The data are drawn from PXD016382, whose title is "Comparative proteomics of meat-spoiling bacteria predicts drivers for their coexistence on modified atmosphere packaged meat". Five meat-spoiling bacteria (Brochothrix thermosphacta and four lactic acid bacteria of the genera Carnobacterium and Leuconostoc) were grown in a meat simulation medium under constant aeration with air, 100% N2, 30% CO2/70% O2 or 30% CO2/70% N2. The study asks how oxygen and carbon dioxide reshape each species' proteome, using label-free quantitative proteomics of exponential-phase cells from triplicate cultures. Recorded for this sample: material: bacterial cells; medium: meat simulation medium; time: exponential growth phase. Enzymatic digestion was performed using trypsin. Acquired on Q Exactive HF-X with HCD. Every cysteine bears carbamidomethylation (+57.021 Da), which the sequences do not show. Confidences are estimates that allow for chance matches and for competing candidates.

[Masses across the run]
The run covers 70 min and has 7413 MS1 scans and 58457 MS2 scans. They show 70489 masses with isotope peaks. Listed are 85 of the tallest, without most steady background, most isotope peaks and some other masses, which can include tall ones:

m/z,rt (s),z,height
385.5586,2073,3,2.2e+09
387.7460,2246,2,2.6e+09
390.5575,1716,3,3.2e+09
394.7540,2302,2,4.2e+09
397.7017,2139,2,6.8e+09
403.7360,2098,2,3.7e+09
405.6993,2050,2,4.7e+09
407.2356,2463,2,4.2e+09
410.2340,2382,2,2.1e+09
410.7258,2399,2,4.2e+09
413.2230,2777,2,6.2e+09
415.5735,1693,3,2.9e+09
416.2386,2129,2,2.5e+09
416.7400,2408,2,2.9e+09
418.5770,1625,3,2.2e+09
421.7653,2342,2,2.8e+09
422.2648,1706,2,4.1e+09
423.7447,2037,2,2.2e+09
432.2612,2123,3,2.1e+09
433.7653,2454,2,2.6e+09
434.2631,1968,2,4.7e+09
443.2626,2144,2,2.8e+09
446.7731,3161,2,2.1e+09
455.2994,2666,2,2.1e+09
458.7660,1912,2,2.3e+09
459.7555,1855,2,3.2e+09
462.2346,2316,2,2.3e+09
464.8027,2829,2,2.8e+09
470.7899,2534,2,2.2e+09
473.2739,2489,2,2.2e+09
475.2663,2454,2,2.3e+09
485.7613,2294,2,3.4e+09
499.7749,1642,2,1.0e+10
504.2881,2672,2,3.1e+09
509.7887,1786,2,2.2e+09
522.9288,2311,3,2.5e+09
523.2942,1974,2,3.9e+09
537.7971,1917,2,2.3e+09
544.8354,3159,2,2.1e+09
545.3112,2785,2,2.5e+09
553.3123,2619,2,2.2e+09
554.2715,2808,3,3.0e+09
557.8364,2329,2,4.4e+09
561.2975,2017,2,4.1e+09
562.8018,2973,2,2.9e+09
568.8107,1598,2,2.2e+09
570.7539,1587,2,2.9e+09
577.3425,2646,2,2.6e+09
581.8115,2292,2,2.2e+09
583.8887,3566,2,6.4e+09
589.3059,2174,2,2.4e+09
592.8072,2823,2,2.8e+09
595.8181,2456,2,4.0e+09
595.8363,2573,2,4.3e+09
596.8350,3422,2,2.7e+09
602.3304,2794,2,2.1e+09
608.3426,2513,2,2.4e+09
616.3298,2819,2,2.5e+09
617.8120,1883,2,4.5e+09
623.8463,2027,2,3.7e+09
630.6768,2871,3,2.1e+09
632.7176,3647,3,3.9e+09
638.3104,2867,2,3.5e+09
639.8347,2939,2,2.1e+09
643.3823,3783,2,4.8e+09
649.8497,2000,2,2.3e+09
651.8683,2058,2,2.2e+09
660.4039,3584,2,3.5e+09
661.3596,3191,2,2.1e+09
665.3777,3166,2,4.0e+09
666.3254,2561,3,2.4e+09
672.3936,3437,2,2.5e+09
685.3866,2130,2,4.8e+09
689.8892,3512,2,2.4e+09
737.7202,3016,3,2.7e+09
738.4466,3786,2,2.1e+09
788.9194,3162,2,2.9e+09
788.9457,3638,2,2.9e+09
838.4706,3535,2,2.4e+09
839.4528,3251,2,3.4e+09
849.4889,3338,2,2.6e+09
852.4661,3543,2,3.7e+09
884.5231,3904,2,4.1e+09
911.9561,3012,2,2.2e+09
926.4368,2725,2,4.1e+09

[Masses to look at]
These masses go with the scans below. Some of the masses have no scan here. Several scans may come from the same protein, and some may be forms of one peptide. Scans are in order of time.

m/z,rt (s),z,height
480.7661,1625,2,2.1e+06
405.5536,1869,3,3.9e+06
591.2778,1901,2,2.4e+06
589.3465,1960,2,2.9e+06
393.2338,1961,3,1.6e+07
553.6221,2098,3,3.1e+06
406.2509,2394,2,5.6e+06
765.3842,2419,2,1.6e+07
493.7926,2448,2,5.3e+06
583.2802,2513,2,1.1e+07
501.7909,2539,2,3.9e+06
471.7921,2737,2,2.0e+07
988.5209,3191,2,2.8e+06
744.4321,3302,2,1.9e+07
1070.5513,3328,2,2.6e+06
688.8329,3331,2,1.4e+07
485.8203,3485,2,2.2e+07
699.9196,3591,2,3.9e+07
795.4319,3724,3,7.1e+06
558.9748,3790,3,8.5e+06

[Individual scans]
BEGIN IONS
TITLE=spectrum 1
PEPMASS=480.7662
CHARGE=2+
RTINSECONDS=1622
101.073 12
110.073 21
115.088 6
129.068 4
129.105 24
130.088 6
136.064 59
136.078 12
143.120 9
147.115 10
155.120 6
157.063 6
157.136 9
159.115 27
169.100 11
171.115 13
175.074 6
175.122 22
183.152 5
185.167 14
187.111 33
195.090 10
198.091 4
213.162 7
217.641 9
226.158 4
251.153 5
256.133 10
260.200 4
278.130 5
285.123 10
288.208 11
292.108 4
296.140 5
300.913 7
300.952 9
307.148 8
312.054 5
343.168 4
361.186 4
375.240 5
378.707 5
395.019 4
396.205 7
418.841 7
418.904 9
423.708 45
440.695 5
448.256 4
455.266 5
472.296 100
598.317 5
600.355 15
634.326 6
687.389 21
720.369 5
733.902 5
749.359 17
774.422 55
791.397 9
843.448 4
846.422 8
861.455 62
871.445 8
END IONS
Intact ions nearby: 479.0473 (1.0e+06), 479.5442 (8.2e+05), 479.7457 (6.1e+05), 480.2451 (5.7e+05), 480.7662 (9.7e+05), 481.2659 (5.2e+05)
Sequences that fit:
* VSSSQPSLR: 0.99
Source protein: Fatty acid-binding protein DegV (BTBSAS_20165, A0A1D2LSL7)
Assigned peaks: 175.122 y1 | 288.208 y2 | 375.240 y3 | 472.296 y4 | 600.355 y5 | 687.389 y6 | 774.422 y7 | 861.455 y8 | 187.111 b2 | 455.266 y4-17 | 378.707 y7-18^2 | 843.448 y8-18 | 169.100 b2-18 | 256.133 b3-18 | 343.168 b4-18 | 159.115 a2 | 157.063 SS-18 internal | 175.074 SS internal | 101.073 imm(Q)

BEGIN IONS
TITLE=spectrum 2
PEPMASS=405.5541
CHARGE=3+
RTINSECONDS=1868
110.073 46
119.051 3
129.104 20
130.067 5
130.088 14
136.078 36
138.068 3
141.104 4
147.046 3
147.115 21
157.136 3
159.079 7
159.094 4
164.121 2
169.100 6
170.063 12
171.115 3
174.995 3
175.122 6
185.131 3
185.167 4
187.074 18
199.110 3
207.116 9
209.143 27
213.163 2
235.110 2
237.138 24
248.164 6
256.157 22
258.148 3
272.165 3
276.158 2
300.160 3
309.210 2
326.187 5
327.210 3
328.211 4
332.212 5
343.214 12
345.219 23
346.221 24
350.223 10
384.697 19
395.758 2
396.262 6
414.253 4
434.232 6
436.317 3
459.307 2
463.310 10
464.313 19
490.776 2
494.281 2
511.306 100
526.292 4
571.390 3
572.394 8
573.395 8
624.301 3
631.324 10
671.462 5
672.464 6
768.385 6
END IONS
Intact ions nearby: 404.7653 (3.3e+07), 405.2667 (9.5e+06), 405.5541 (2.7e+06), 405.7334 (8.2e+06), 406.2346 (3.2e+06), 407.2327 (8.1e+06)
Sequences that fit:
* YAIVHGNDAVR: 0.99
Source protein: Fatty acid-binding protein DegV (BTBSAS_20165, A0A1D2LSL7)
Assigned peaks: 175.122 y1 | 631.324 y6 | 768.385 y7 | 384.697 y7^2 | 434.232 y8^2 | 490.776 y9^2 | 526.292 y10^2 | 235.110 b2 | 207.116 a2 | 110.073 imm(H) | 136.078 imm(Y)
Probably mixed in: HVLIPTK (2+, m/z 404.26): 147.115 y1 | 237.138 b2 | 248.164 y2 | 345.219 y3 | 350.223 b3 | 463.310 b4 | 571.390 y5

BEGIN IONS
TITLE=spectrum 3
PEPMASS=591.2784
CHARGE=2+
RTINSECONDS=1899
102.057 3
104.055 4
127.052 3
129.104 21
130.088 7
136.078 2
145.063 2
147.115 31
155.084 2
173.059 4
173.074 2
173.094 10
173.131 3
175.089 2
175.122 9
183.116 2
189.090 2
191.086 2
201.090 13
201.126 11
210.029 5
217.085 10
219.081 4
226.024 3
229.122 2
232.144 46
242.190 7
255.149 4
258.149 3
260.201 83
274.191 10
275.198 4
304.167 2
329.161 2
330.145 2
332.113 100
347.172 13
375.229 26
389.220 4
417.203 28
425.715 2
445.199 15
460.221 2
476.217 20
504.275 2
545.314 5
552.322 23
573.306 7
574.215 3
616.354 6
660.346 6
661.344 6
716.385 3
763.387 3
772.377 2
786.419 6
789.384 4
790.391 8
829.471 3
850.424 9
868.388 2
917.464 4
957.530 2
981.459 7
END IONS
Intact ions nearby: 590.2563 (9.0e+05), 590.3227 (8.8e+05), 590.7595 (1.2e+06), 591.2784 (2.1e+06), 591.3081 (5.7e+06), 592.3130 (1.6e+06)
Sequences that fit:
* AEMSM(+15.99)AQLER: 0.90
Source protein: Transcription termination factor Rho (rho, A0A1D2K5V7)
Assigned peaks: 175.122 y1 | 304.167 y2 | 545.314 y4 | 616.354 y5 | 763.387 y6 | 850.424 y7 | 425.715 y7^2 | 981.459 y8 | 201.090 b2 | 786.419 y7-64 | 417.203 y7-17^2 | 917.464 y8-64 | 173.094 a2 | 102.057 imm(E) | 104.055 imm(M)

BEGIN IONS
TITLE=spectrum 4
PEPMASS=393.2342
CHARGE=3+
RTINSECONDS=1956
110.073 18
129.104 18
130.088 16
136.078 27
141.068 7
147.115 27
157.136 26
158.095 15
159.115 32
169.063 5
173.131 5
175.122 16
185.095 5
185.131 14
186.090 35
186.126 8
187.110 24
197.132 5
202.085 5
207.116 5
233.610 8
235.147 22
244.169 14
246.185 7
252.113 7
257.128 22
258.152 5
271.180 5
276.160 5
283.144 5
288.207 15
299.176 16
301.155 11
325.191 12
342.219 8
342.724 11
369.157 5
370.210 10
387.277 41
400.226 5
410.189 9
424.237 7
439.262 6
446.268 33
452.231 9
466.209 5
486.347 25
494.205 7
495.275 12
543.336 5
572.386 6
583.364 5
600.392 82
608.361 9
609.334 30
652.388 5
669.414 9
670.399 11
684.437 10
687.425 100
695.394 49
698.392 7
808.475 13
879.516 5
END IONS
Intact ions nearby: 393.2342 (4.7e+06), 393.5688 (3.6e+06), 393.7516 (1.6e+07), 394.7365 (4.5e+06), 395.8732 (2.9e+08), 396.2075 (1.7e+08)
Sequences that fit:
* IANAISINHPK: 0.99
Source protein: Transcription termination factor Rho (rho, A0A1D2K5V7)
Assigned peaks: 147.115 y1 | 244.169 y2 | 495.275 y4 | 608.361 y5 | 695.394 y6 | 808.475 y7 | 879.516 y8 | 185.131 b2 | 299.176 b3 | 370.210 b4 | 129.104 y1-18 | 130.088 y1-17 | 157.136 a2 | 271.180 a3 | 342.219 a4 | 257.128 ANA internal | 452.231 SINH internal | 110.073 imm(H)
Probably mixed in: VSNVVIR (2+, m/z 393.75): 175.122 y1 | 187.110 b2 | 288.207 y2 | 301.155 b3 | 387.277 y3 | 400.226 b4 | 486.347 y4 | 600.392 y5 | 687.425 y6

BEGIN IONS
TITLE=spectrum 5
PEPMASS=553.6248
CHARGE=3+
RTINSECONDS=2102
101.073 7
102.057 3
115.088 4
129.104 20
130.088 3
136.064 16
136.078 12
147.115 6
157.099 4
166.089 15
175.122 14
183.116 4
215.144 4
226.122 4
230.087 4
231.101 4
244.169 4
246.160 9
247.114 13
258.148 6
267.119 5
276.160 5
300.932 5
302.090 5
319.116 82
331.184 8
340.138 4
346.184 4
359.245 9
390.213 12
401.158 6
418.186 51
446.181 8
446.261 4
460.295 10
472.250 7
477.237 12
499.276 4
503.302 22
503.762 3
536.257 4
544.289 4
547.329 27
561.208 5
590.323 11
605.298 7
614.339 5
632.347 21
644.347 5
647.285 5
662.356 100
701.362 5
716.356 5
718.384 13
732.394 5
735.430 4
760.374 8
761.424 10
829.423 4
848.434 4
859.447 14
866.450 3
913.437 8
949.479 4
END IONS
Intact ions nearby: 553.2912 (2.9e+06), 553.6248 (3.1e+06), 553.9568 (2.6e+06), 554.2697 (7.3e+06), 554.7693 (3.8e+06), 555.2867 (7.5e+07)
Sequences that fit:
* KAMPAQGDNLELTNR with an M+1 precursor: 0.99
Source protein: Transcription termination factor Rho (rho, A0A1D2K5V7)
Assigned peaks: 175.122 y1 | 390.213 y3 | 503.302 y4 | 632.347 y5 | 331.184 b3 | 499.276 b5 | 913.437 b9 | 614.339 y5-18 | 183.116 b2-17 | 101.073 imm(Q) | 102.057 imm(E)

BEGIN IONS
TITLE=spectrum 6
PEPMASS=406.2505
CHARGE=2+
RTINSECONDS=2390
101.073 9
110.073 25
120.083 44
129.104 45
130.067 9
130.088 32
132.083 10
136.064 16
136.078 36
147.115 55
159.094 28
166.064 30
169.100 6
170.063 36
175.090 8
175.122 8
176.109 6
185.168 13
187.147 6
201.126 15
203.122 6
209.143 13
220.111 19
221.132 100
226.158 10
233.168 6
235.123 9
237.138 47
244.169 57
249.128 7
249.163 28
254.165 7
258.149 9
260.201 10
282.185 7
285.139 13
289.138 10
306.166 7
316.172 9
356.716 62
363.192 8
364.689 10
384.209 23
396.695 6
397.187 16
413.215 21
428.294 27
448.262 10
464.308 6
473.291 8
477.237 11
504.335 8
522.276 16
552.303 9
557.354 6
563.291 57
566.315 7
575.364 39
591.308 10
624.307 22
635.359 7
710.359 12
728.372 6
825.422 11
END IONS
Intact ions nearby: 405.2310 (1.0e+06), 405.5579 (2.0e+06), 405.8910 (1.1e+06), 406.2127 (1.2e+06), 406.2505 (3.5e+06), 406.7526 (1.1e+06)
Sequences that fit:
* VHFPALK: 0.99
Source protein: Transcription termination factor Rho (rho, A0A1D2K5V7)
Assigned peaks: 147.115 y1 | 260.201 y2 | 428.294 y4 | 575.364 y5 | 356.716 y6^2 | 237.138 b2 | 384.209 b3 | 552.303 b5 | 129.104 y1-18 | 130.088 y1-17 | 209.143 a2 | 282.185 PAL internal | 316.172 FPA internal | 110.073 imm(H) | 120.083 imm(F)

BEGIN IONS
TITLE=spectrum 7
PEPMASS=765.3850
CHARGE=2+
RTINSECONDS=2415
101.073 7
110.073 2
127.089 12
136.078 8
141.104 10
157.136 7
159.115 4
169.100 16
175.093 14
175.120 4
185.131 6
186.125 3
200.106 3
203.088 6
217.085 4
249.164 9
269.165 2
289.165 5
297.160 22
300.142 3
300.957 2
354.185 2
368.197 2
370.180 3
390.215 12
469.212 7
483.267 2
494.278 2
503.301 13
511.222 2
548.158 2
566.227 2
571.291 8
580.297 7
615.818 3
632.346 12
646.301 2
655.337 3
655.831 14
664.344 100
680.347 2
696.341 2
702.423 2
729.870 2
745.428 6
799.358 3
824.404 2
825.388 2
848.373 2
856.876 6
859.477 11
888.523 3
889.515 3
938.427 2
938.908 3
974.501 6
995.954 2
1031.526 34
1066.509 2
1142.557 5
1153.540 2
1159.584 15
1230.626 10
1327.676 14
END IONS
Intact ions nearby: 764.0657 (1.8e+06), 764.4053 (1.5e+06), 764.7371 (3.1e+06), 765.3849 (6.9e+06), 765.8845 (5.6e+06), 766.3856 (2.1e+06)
Sequences that fit:
* AMPAQGDNLELTNR: 0.99
Source protein: Transcription termination factor Rho (rho, A0A1D2K5V7)
Assigned peaks: 175.120 y1 | 289.165 y2 | 390.215 y3 | 503.301 y4 | 632.346 y5 | 745.428 y6 | 859.477 y7 | 974.501 y8 | 1031.526 y9 | 1159.584 y10 | 580.297 y10^2 | 1230.626 y11 | 615.818 y11^2 | 1327.676 y12 | 664.344 y12^2 | 729.870 y13^2 | 203.088 b2 | 300.142 b3 | 1142.557 y10-17 | 571.291 y10-18^2 | 655.337 y12-18^2 | 655.831 y12-17^2 | 175.093 a2 | 141.104 PA-28 internal | 169.100 PA internal | 200.106 AQ internal | 297.160 PAQ internal | 354.185 PAQG internal | 469.212 PAQGD internal | 101.073 imm(Q)

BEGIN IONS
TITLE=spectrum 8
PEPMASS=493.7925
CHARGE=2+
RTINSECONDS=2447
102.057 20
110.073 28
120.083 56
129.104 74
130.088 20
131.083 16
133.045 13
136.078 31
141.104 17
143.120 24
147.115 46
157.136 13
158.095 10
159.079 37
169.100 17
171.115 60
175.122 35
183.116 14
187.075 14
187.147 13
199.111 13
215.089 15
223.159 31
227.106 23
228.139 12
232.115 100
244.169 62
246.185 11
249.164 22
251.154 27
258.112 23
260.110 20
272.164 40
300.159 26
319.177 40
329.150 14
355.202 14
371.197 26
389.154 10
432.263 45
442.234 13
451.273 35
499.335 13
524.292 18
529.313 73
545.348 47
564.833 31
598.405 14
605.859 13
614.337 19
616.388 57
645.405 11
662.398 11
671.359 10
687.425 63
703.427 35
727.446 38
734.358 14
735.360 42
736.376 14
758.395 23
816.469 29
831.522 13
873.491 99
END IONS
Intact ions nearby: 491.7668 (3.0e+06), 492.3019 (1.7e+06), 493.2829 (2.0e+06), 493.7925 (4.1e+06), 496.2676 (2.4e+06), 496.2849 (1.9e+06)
Sequences that fit:
* IGEAALIGSR: 0.99
Source protein: Fatty acid-binding protein DegV (BTBSAS_20165, A0A1D2LSL7)
Assigned peaks: 175.122 y1 | 319.177 y3 | 432.263 y4 | 545.348 y5 | 616.388 y6 | 687.425 y7 | 816.469 y8 | 873.491 y9 | 171.115 b2 | 300.159 b3 | 371.197 b4 | 442.234 b5 | 158.095 y1-17 | 143.120 a2 | 272.164 a3 | 258.112 GEA internal | 329.150 GEAA internal | 102.057 imm(E)

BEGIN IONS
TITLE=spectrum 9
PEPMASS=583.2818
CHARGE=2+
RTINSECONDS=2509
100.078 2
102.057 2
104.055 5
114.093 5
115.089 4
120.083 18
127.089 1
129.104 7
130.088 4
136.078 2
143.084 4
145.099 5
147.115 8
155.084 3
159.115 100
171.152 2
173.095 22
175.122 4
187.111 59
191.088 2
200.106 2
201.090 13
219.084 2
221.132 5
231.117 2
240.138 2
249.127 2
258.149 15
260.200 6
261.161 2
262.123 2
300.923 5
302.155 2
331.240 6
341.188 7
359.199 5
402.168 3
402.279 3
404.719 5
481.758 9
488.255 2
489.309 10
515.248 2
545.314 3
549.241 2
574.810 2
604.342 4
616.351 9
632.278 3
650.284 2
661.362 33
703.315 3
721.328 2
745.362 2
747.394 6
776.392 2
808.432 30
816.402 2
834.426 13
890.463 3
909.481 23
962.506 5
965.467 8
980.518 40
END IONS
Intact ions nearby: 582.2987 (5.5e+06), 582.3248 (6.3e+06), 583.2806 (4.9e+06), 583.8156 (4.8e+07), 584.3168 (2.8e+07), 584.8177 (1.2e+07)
Compared with scan 3, this peptide measures about 15.99 Da lighter. The peaks in common include scan 3's b2, y1, y4 and y5. Moved by the same mass: scan 3's y6 to 747.394, y7 to 834.426, y8 to 965.467.
Sequences that fit:
* AEMSMAQLER: 0.99
Source protein: Transcription termination factor Rho (rho, A0A1D2K5V7)
Assigned peaks: 175.122 y1 | 545.314 y4 | 616.351 y5 | 747.394 y6 | 834.426 y7 | 965.467 y8 | 201.090 b2 | 173.095 a2 | 102.057 imm(E) | 104.055 imm(M)
Probably mixed in: SVATFGDSAALK (2+, m/z 583.82): 147.115 y1 | 187.111 b2 | 258.149 b3 | 260.200 y2 | 331.240 y3 | 359.199 b4 | 402.279 y4 | 489.309 y5 | 604.342 y6 | 661.362 y7 | 808.432 y8 | 909.481 y9 | 980.518 y10

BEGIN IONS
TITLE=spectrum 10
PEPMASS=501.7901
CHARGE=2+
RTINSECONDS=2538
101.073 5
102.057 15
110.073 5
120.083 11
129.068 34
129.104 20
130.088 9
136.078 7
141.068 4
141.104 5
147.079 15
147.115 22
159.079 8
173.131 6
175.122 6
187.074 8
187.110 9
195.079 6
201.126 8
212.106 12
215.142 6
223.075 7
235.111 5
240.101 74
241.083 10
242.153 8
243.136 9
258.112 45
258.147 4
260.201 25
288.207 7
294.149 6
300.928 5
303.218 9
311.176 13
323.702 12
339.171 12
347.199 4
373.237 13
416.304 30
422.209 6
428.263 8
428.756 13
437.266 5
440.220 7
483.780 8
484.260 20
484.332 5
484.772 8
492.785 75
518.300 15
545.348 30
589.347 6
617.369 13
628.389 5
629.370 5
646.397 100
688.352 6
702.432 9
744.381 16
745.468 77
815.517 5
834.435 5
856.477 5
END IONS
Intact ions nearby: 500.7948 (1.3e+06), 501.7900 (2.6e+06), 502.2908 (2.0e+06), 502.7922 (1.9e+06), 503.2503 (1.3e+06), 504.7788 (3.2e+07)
Sequences that fit:
* NEITELKR: 0.50
* NELTELKR: 0.50
Assigned peaks for the leading candidate: 175.122 y1 | 303.218 y2 | 416.304 y3 | 545.348 y4 | 646.397 y5 | 323.702 y5^2 | 628.389 y5-18 | 629.370 y5-17 | 339.171 b3-18 | 440.220 b4-18 | 492.785 precursor-18^2 | 102.057 imm(E)

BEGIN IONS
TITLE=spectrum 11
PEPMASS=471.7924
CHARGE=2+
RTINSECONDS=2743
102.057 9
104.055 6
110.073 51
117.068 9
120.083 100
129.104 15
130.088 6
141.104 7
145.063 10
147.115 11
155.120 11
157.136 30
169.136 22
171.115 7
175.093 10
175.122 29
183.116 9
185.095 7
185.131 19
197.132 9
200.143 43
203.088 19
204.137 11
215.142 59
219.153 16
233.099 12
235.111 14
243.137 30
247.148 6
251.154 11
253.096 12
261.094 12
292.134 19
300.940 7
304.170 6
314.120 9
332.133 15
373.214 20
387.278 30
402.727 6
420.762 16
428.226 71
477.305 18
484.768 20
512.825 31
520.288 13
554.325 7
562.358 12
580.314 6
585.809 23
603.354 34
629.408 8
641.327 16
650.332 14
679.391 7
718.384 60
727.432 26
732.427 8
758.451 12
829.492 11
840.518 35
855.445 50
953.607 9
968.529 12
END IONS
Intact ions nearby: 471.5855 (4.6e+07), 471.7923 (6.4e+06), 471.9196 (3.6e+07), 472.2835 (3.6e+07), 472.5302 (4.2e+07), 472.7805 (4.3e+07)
Sequences that fit:
* IAELVLER: 0.85
Source protein: Transcription termination factor Rho (rho, A0A1D2K5V7)
Assigned peaks: 175.122 y1 | 304.170 y2 | 629.408 y5 | 758.451 y6 | 829.492 y7 | 185.131 b2 | 157.136 a2 | 102.057 imm(E)
Probably mixed in: SGFVAIIGRPNVGK (3+, m/z 472.28): 145.063 b2 | 147.115 y1 | 204.137 y2 | 292.134 b3 | 727.432 y7 | 840.518 y8 | 953.607 y9

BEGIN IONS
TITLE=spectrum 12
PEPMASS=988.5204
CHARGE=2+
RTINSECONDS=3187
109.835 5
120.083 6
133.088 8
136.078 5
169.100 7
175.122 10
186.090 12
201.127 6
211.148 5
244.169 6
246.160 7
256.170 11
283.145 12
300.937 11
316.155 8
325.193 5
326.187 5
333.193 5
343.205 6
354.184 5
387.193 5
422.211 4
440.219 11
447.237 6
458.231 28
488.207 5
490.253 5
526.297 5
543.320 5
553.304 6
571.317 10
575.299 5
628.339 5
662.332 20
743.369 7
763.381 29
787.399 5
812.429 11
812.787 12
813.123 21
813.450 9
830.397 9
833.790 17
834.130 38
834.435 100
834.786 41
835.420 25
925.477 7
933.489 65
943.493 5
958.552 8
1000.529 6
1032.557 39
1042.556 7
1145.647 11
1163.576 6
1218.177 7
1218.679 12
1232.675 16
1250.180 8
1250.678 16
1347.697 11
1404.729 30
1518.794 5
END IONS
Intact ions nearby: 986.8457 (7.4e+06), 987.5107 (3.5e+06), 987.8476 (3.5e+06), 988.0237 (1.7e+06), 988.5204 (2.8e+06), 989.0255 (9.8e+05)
Sequences that fit:
* AAISDLGDSLVVATSQNSAR with an M+1 precursor: 0.99
Source protein: Fatty acid-binding protein DegV (BTBSAS_20165, A0A1D2LSL7)
Assigned peaks: 175.122 y1 | 246.160 y2 | 333.193 y3 | 447.237 y4 | 575.299 y5 | 662.332 y6 | 763.381 y7 | 933.489 y9 | 1032.557 y10 | 1145.647 y11 | 1232.675 y12 | 1347.697 y13 | 1404.729 y14 | 256.170 b3 | 343.205 b4 | 458.231 b5 | 571.317 b6 | 628.339 b7 | 743.369 b8 | 830.397 b9 | 1042.556 b11 | 943.493 y19-18^2 | 325.193 b4-18 | 440.219 b5-18 | 553.304 b6-18 | 925.477 b10-18 | 543.320 a6 | 201.127 IS internal | 316.155 ISD internal | 387.193 AISD internal

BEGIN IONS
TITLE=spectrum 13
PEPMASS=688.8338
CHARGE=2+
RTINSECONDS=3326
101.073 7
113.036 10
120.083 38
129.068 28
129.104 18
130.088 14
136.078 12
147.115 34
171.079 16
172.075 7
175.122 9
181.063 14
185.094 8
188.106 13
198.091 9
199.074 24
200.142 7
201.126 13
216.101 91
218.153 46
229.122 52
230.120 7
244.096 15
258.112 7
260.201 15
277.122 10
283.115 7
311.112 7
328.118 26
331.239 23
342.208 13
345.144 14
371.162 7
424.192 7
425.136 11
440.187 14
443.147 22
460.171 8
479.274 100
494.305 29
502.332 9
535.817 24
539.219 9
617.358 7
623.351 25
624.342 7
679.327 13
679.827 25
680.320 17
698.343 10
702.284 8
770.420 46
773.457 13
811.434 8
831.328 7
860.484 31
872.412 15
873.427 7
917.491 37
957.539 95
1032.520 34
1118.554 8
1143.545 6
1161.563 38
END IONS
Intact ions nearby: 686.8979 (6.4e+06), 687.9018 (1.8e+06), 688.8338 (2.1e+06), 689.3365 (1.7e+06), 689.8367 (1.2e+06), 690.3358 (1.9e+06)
Sequences that fit:
* TNEDFFEYIAK: 0.99
Source protein: Transcription termination factor Rho (rho, A0A1D2K5V7)
Assigned peaks: 147.115 y1 | 218.153 y2 | 331.239 y3 | 494.305 y4 | 623.351 y5 | 770.420 y6 | 917.491 y7 | 1032.520 y8 | 1161.563 y9 | 216.101 b2 | 345.144 b3 | 460.171 b4 | 129.104 y1-18 | 130.088 y1-17 | 200.142 y2-18 | 201.126 y2-17 | 1143.545 y9-18 | 198.091 b2-18 | 199.074 b2-17 | 328.118 b3-17 | 443.147 b4-17 | 188.106 a2 | 679.827 precursor-18^2 | 680.320 precursor-17^2 | 244.096 NE internal | 277.122 FE internal | 424.192 FFE internal | 440.187 FEY internal | 539.219 EDFF internal | 120.083 imm(F) | 136.078 imm(Y)

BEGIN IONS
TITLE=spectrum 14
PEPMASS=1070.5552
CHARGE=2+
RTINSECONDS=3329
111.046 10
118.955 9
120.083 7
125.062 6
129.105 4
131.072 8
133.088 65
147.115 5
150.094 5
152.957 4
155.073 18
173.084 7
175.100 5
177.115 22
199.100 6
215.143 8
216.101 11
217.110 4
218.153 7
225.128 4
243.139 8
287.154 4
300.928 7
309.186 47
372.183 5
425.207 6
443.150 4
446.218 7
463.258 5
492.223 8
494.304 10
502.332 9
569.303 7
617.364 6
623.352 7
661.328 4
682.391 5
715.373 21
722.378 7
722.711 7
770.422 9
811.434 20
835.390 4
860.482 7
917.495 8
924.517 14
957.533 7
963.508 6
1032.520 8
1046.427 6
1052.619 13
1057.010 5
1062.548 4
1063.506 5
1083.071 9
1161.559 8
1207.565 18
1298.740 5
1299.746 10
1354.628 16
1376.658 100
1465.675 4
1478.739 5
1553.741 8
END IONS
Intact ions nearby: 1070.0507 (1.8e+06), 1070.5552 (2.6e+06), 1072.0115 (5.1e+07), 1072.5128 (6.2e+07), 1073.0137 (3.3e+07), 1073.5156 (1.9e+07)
Sequences that fit:
* YIKQ(+0.98)TKTNEDFFEYIAK with an M+1 precursor: 0.65
* YIKQTKTNEDFFEYIAK with an M+2 precursor: 0.20
* YIKQTKTN(+0.98)EDFFEYIAK with an M+1 precursor: 0.05
Source protein: Transcription termination factor Rho (rho, A0A1D2K5V7)
Assigned peaks for the leading candidate: 147.115 y1 | 218.153 y2 | 494.304 y4 | 623.352 y5 | 770.422 y6 | 917.495 y7 | 1032.520 y8 | 1161.559 y9 | 1376.658 y11 | 129.105 y1-18 | 120.083 imm(F)

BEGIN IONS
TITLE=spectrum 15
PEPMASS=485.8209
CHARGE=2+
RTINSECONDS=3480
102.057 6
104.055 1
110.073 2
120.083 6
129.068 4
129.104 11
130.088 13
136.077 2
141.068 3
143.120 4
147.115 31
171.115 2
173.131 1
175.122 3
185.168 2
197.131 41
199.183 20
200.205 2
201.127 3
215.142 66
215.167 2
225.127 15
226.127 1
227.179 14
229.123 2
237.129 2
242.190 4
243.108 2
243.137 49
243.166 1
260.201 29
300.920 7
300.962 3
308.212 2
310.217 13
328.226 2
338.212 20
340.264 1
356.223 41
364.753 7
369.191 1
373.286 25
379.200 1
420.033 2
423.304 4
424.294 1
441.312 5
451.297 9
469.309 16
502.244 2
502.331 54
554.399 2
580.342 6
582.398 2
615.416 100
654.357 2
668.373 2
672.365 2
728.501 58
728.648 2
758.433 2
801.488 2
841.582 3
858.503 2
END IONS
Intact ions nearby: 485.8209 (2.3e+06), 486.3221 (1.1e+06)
Sequences that fit:
* ELILEIIK: 0.99
Source protein: Transcription termination factor Rho (rho, A0A1D2K5V7)
Assigned peaks: 147.115 y1 | 260.201 y2 | 373.286 y3 | 502.331 y4 | 615.416 y5 | 308.212 y5^2 | 728.501 y6 | 364.753 y6^2 | 841.582 y7 | 243.137 b2 | 356.223 b3 | 469.309 b4 | 129.104 y1-18 | 130.088 y1-17 | 242.190 y2-18 | 225.127 b2-18 | 338.212 b3-18 | 451.297 b4-18 | 580.342 b5-18 | 102.057 a1 | 215.142 a2 | 328.226 a3 | 441.312 a4 | 199.183 LI-28 internal | 227.179 LI internal | 340.264 LIL internal

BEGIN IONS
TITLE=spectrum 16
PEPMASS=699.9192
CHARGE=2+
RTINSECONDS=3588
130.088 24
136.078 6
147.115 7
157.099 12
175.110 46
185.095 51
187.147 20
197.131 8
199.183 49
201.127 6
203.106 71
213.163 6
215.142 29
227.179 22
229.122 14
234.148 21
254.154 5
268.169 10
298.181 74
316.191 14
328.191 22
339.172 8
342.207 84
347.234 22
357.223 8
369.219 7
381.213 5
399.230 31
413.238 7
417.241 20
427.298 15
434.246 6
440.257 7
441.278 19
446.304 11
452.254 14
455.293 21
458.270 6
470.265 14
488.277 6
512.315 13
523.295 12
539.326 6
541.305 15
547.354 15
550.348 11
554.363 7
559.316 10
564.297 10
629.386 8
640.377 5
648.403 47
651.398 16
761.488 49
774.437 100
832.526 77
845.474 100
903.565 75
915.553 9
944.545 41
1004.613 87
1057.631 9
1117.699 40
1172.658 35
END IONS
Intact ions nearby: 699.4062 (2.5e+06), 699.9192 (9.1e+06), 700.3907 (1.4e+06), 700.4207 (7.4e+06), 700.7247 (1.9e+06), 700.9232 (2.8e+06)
Sequences that fit:
* LIDLVAPIGFGQR: 0.99
Source protein: Transcription termination factor Rho (rho, A0A1D2K5V7)
Assigned peaks: 564.297 y5 | 774.437 y7 | 845.474 y8 | 944.545 y9 | 1057.631 y10 | 1172.658 y11 | 227.179 b2 | 342.207 b3 | 455.293 b4 | 554.363 b5 | 199.183 a2 | 427.298 a4 | 268.169 VAP internal | 328.191 DLV internal | 399.230 DLVA internal | 441.278 IDLV internal

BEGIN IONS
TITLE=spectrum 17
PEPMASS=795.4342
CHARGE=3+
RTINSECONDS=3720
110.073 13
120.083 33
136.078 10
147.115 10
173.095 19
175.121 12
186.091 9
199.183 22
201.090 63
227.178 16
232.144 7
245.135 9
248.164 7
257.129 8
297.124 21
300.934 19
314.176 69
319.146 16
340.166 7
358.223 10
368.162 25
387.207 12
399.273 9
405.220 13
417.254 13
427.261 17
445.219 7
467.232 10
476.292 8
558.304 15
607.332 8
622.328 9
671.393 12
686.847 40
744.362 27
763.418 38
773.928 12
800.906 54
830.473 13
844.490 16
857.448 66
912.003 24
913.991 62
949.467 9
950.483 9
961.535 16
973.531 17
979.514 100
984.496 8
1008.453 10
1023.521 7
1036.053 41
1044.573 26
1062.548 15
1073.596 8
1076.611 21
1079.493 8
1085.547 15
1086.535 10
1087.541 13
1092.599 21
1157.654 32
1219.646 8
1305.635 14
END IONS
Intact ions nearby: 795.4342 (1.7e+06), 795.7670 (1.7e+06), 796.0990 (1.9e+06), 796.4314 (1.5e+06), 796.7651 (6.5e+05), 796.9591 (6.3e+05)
Sequences that fit:
* AELIMLLIDERPEEVTDIER: 0.90
Source protein: Transcription termination factor Rho (rho, A0A1D2K5V7)
Assigned peaks: 175.121 y1 | 417.254 y3 | 1087.541 y9 | 622.328 y10^2 | 686.847 y11^2 | 744.362 y12^2 | 800.906 y13^2 | 857.448 y14^2 | 913.991 y15^2 | 979.514 y16^2 | 1036.053 y17^2 | 1092.599 y18^2 | 201.090 b2 | 314.176 b3 | 427.261 b4 | 558.304 b5 | 671.393 b6 | 173.095 a2 | 199.183 LI-28 internal | 227.178 LI internal | 245.135 IM internal | 358.223 LIM internal

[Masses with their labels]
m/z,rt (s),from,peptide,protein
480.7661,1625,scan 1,VSSSQPSLR,Fatty acid-binding protein DegV (A0A1D2LSL7)
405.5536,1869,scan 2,YAIVHGNDAVR,Fatty acid-binding protein DegV (A0A1D2LSL7)
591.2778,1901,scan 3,AEMSM(+15.99)AQLER,rho
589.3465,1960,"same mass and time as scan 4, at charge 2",IANAISINHPK,rho
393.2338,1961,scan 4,IANAISINHPK,rho
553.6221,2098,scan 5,KAMPAQGDNLELTNR with an M+1 precursor,rho
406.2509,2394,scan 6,VHFPALK,rho
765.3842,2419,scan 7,AMPAQGDNLELTNR,rho
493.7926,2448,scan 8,IGEAALIGSR,Fatty acid-binding protein DegV (A0A1D2LSL7)
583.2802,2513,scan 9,AEMSMAQLER,rho
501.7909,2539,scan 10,NEITELKR (I or L uncertain),-
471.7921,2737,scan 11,IAELVLER,rho
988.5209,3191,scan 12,AAISDLGDSLVVATSQNSAR with an M+1 precursor,Fatty acid-binding protein DegV (A0A1D2LSL7)
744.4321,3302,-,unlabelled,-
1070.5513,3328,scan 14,YIKQ(+0.98)TKTNEDFFEYIAK with an M+1 precursor (uncertain),rho
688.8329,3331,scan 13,TNEDFFEYIAK,rho
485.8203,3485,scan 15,ELILEIIK,rho
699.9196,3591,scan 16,LIDLVAPIGFGQR,rho
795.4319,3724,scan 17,AELIMLLIDERPEEVTDIER,rho
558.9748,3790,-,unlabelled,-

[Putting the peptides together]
- Scans 1, 2, 8 and 12: 4 peptides of Fatty acid-binding protein DegV (BTBSAS_20165, A0A1D2LSL7). These scans cover residues 72-81, 256-275, 372-380 and 544-554 of its 603 residues.
- Scans 3, 4, 5, 6, 7, 9, 11, 13, 14, 15, 16 and 17: 11 peptides of Transcription termination factor Rho (rho, A0A1D2K5V7). These scans cover residues 2-11, 36-43, 133-139, 160-172, 190-220, 241-248, 384-398 and 402-418 of its 424 residues.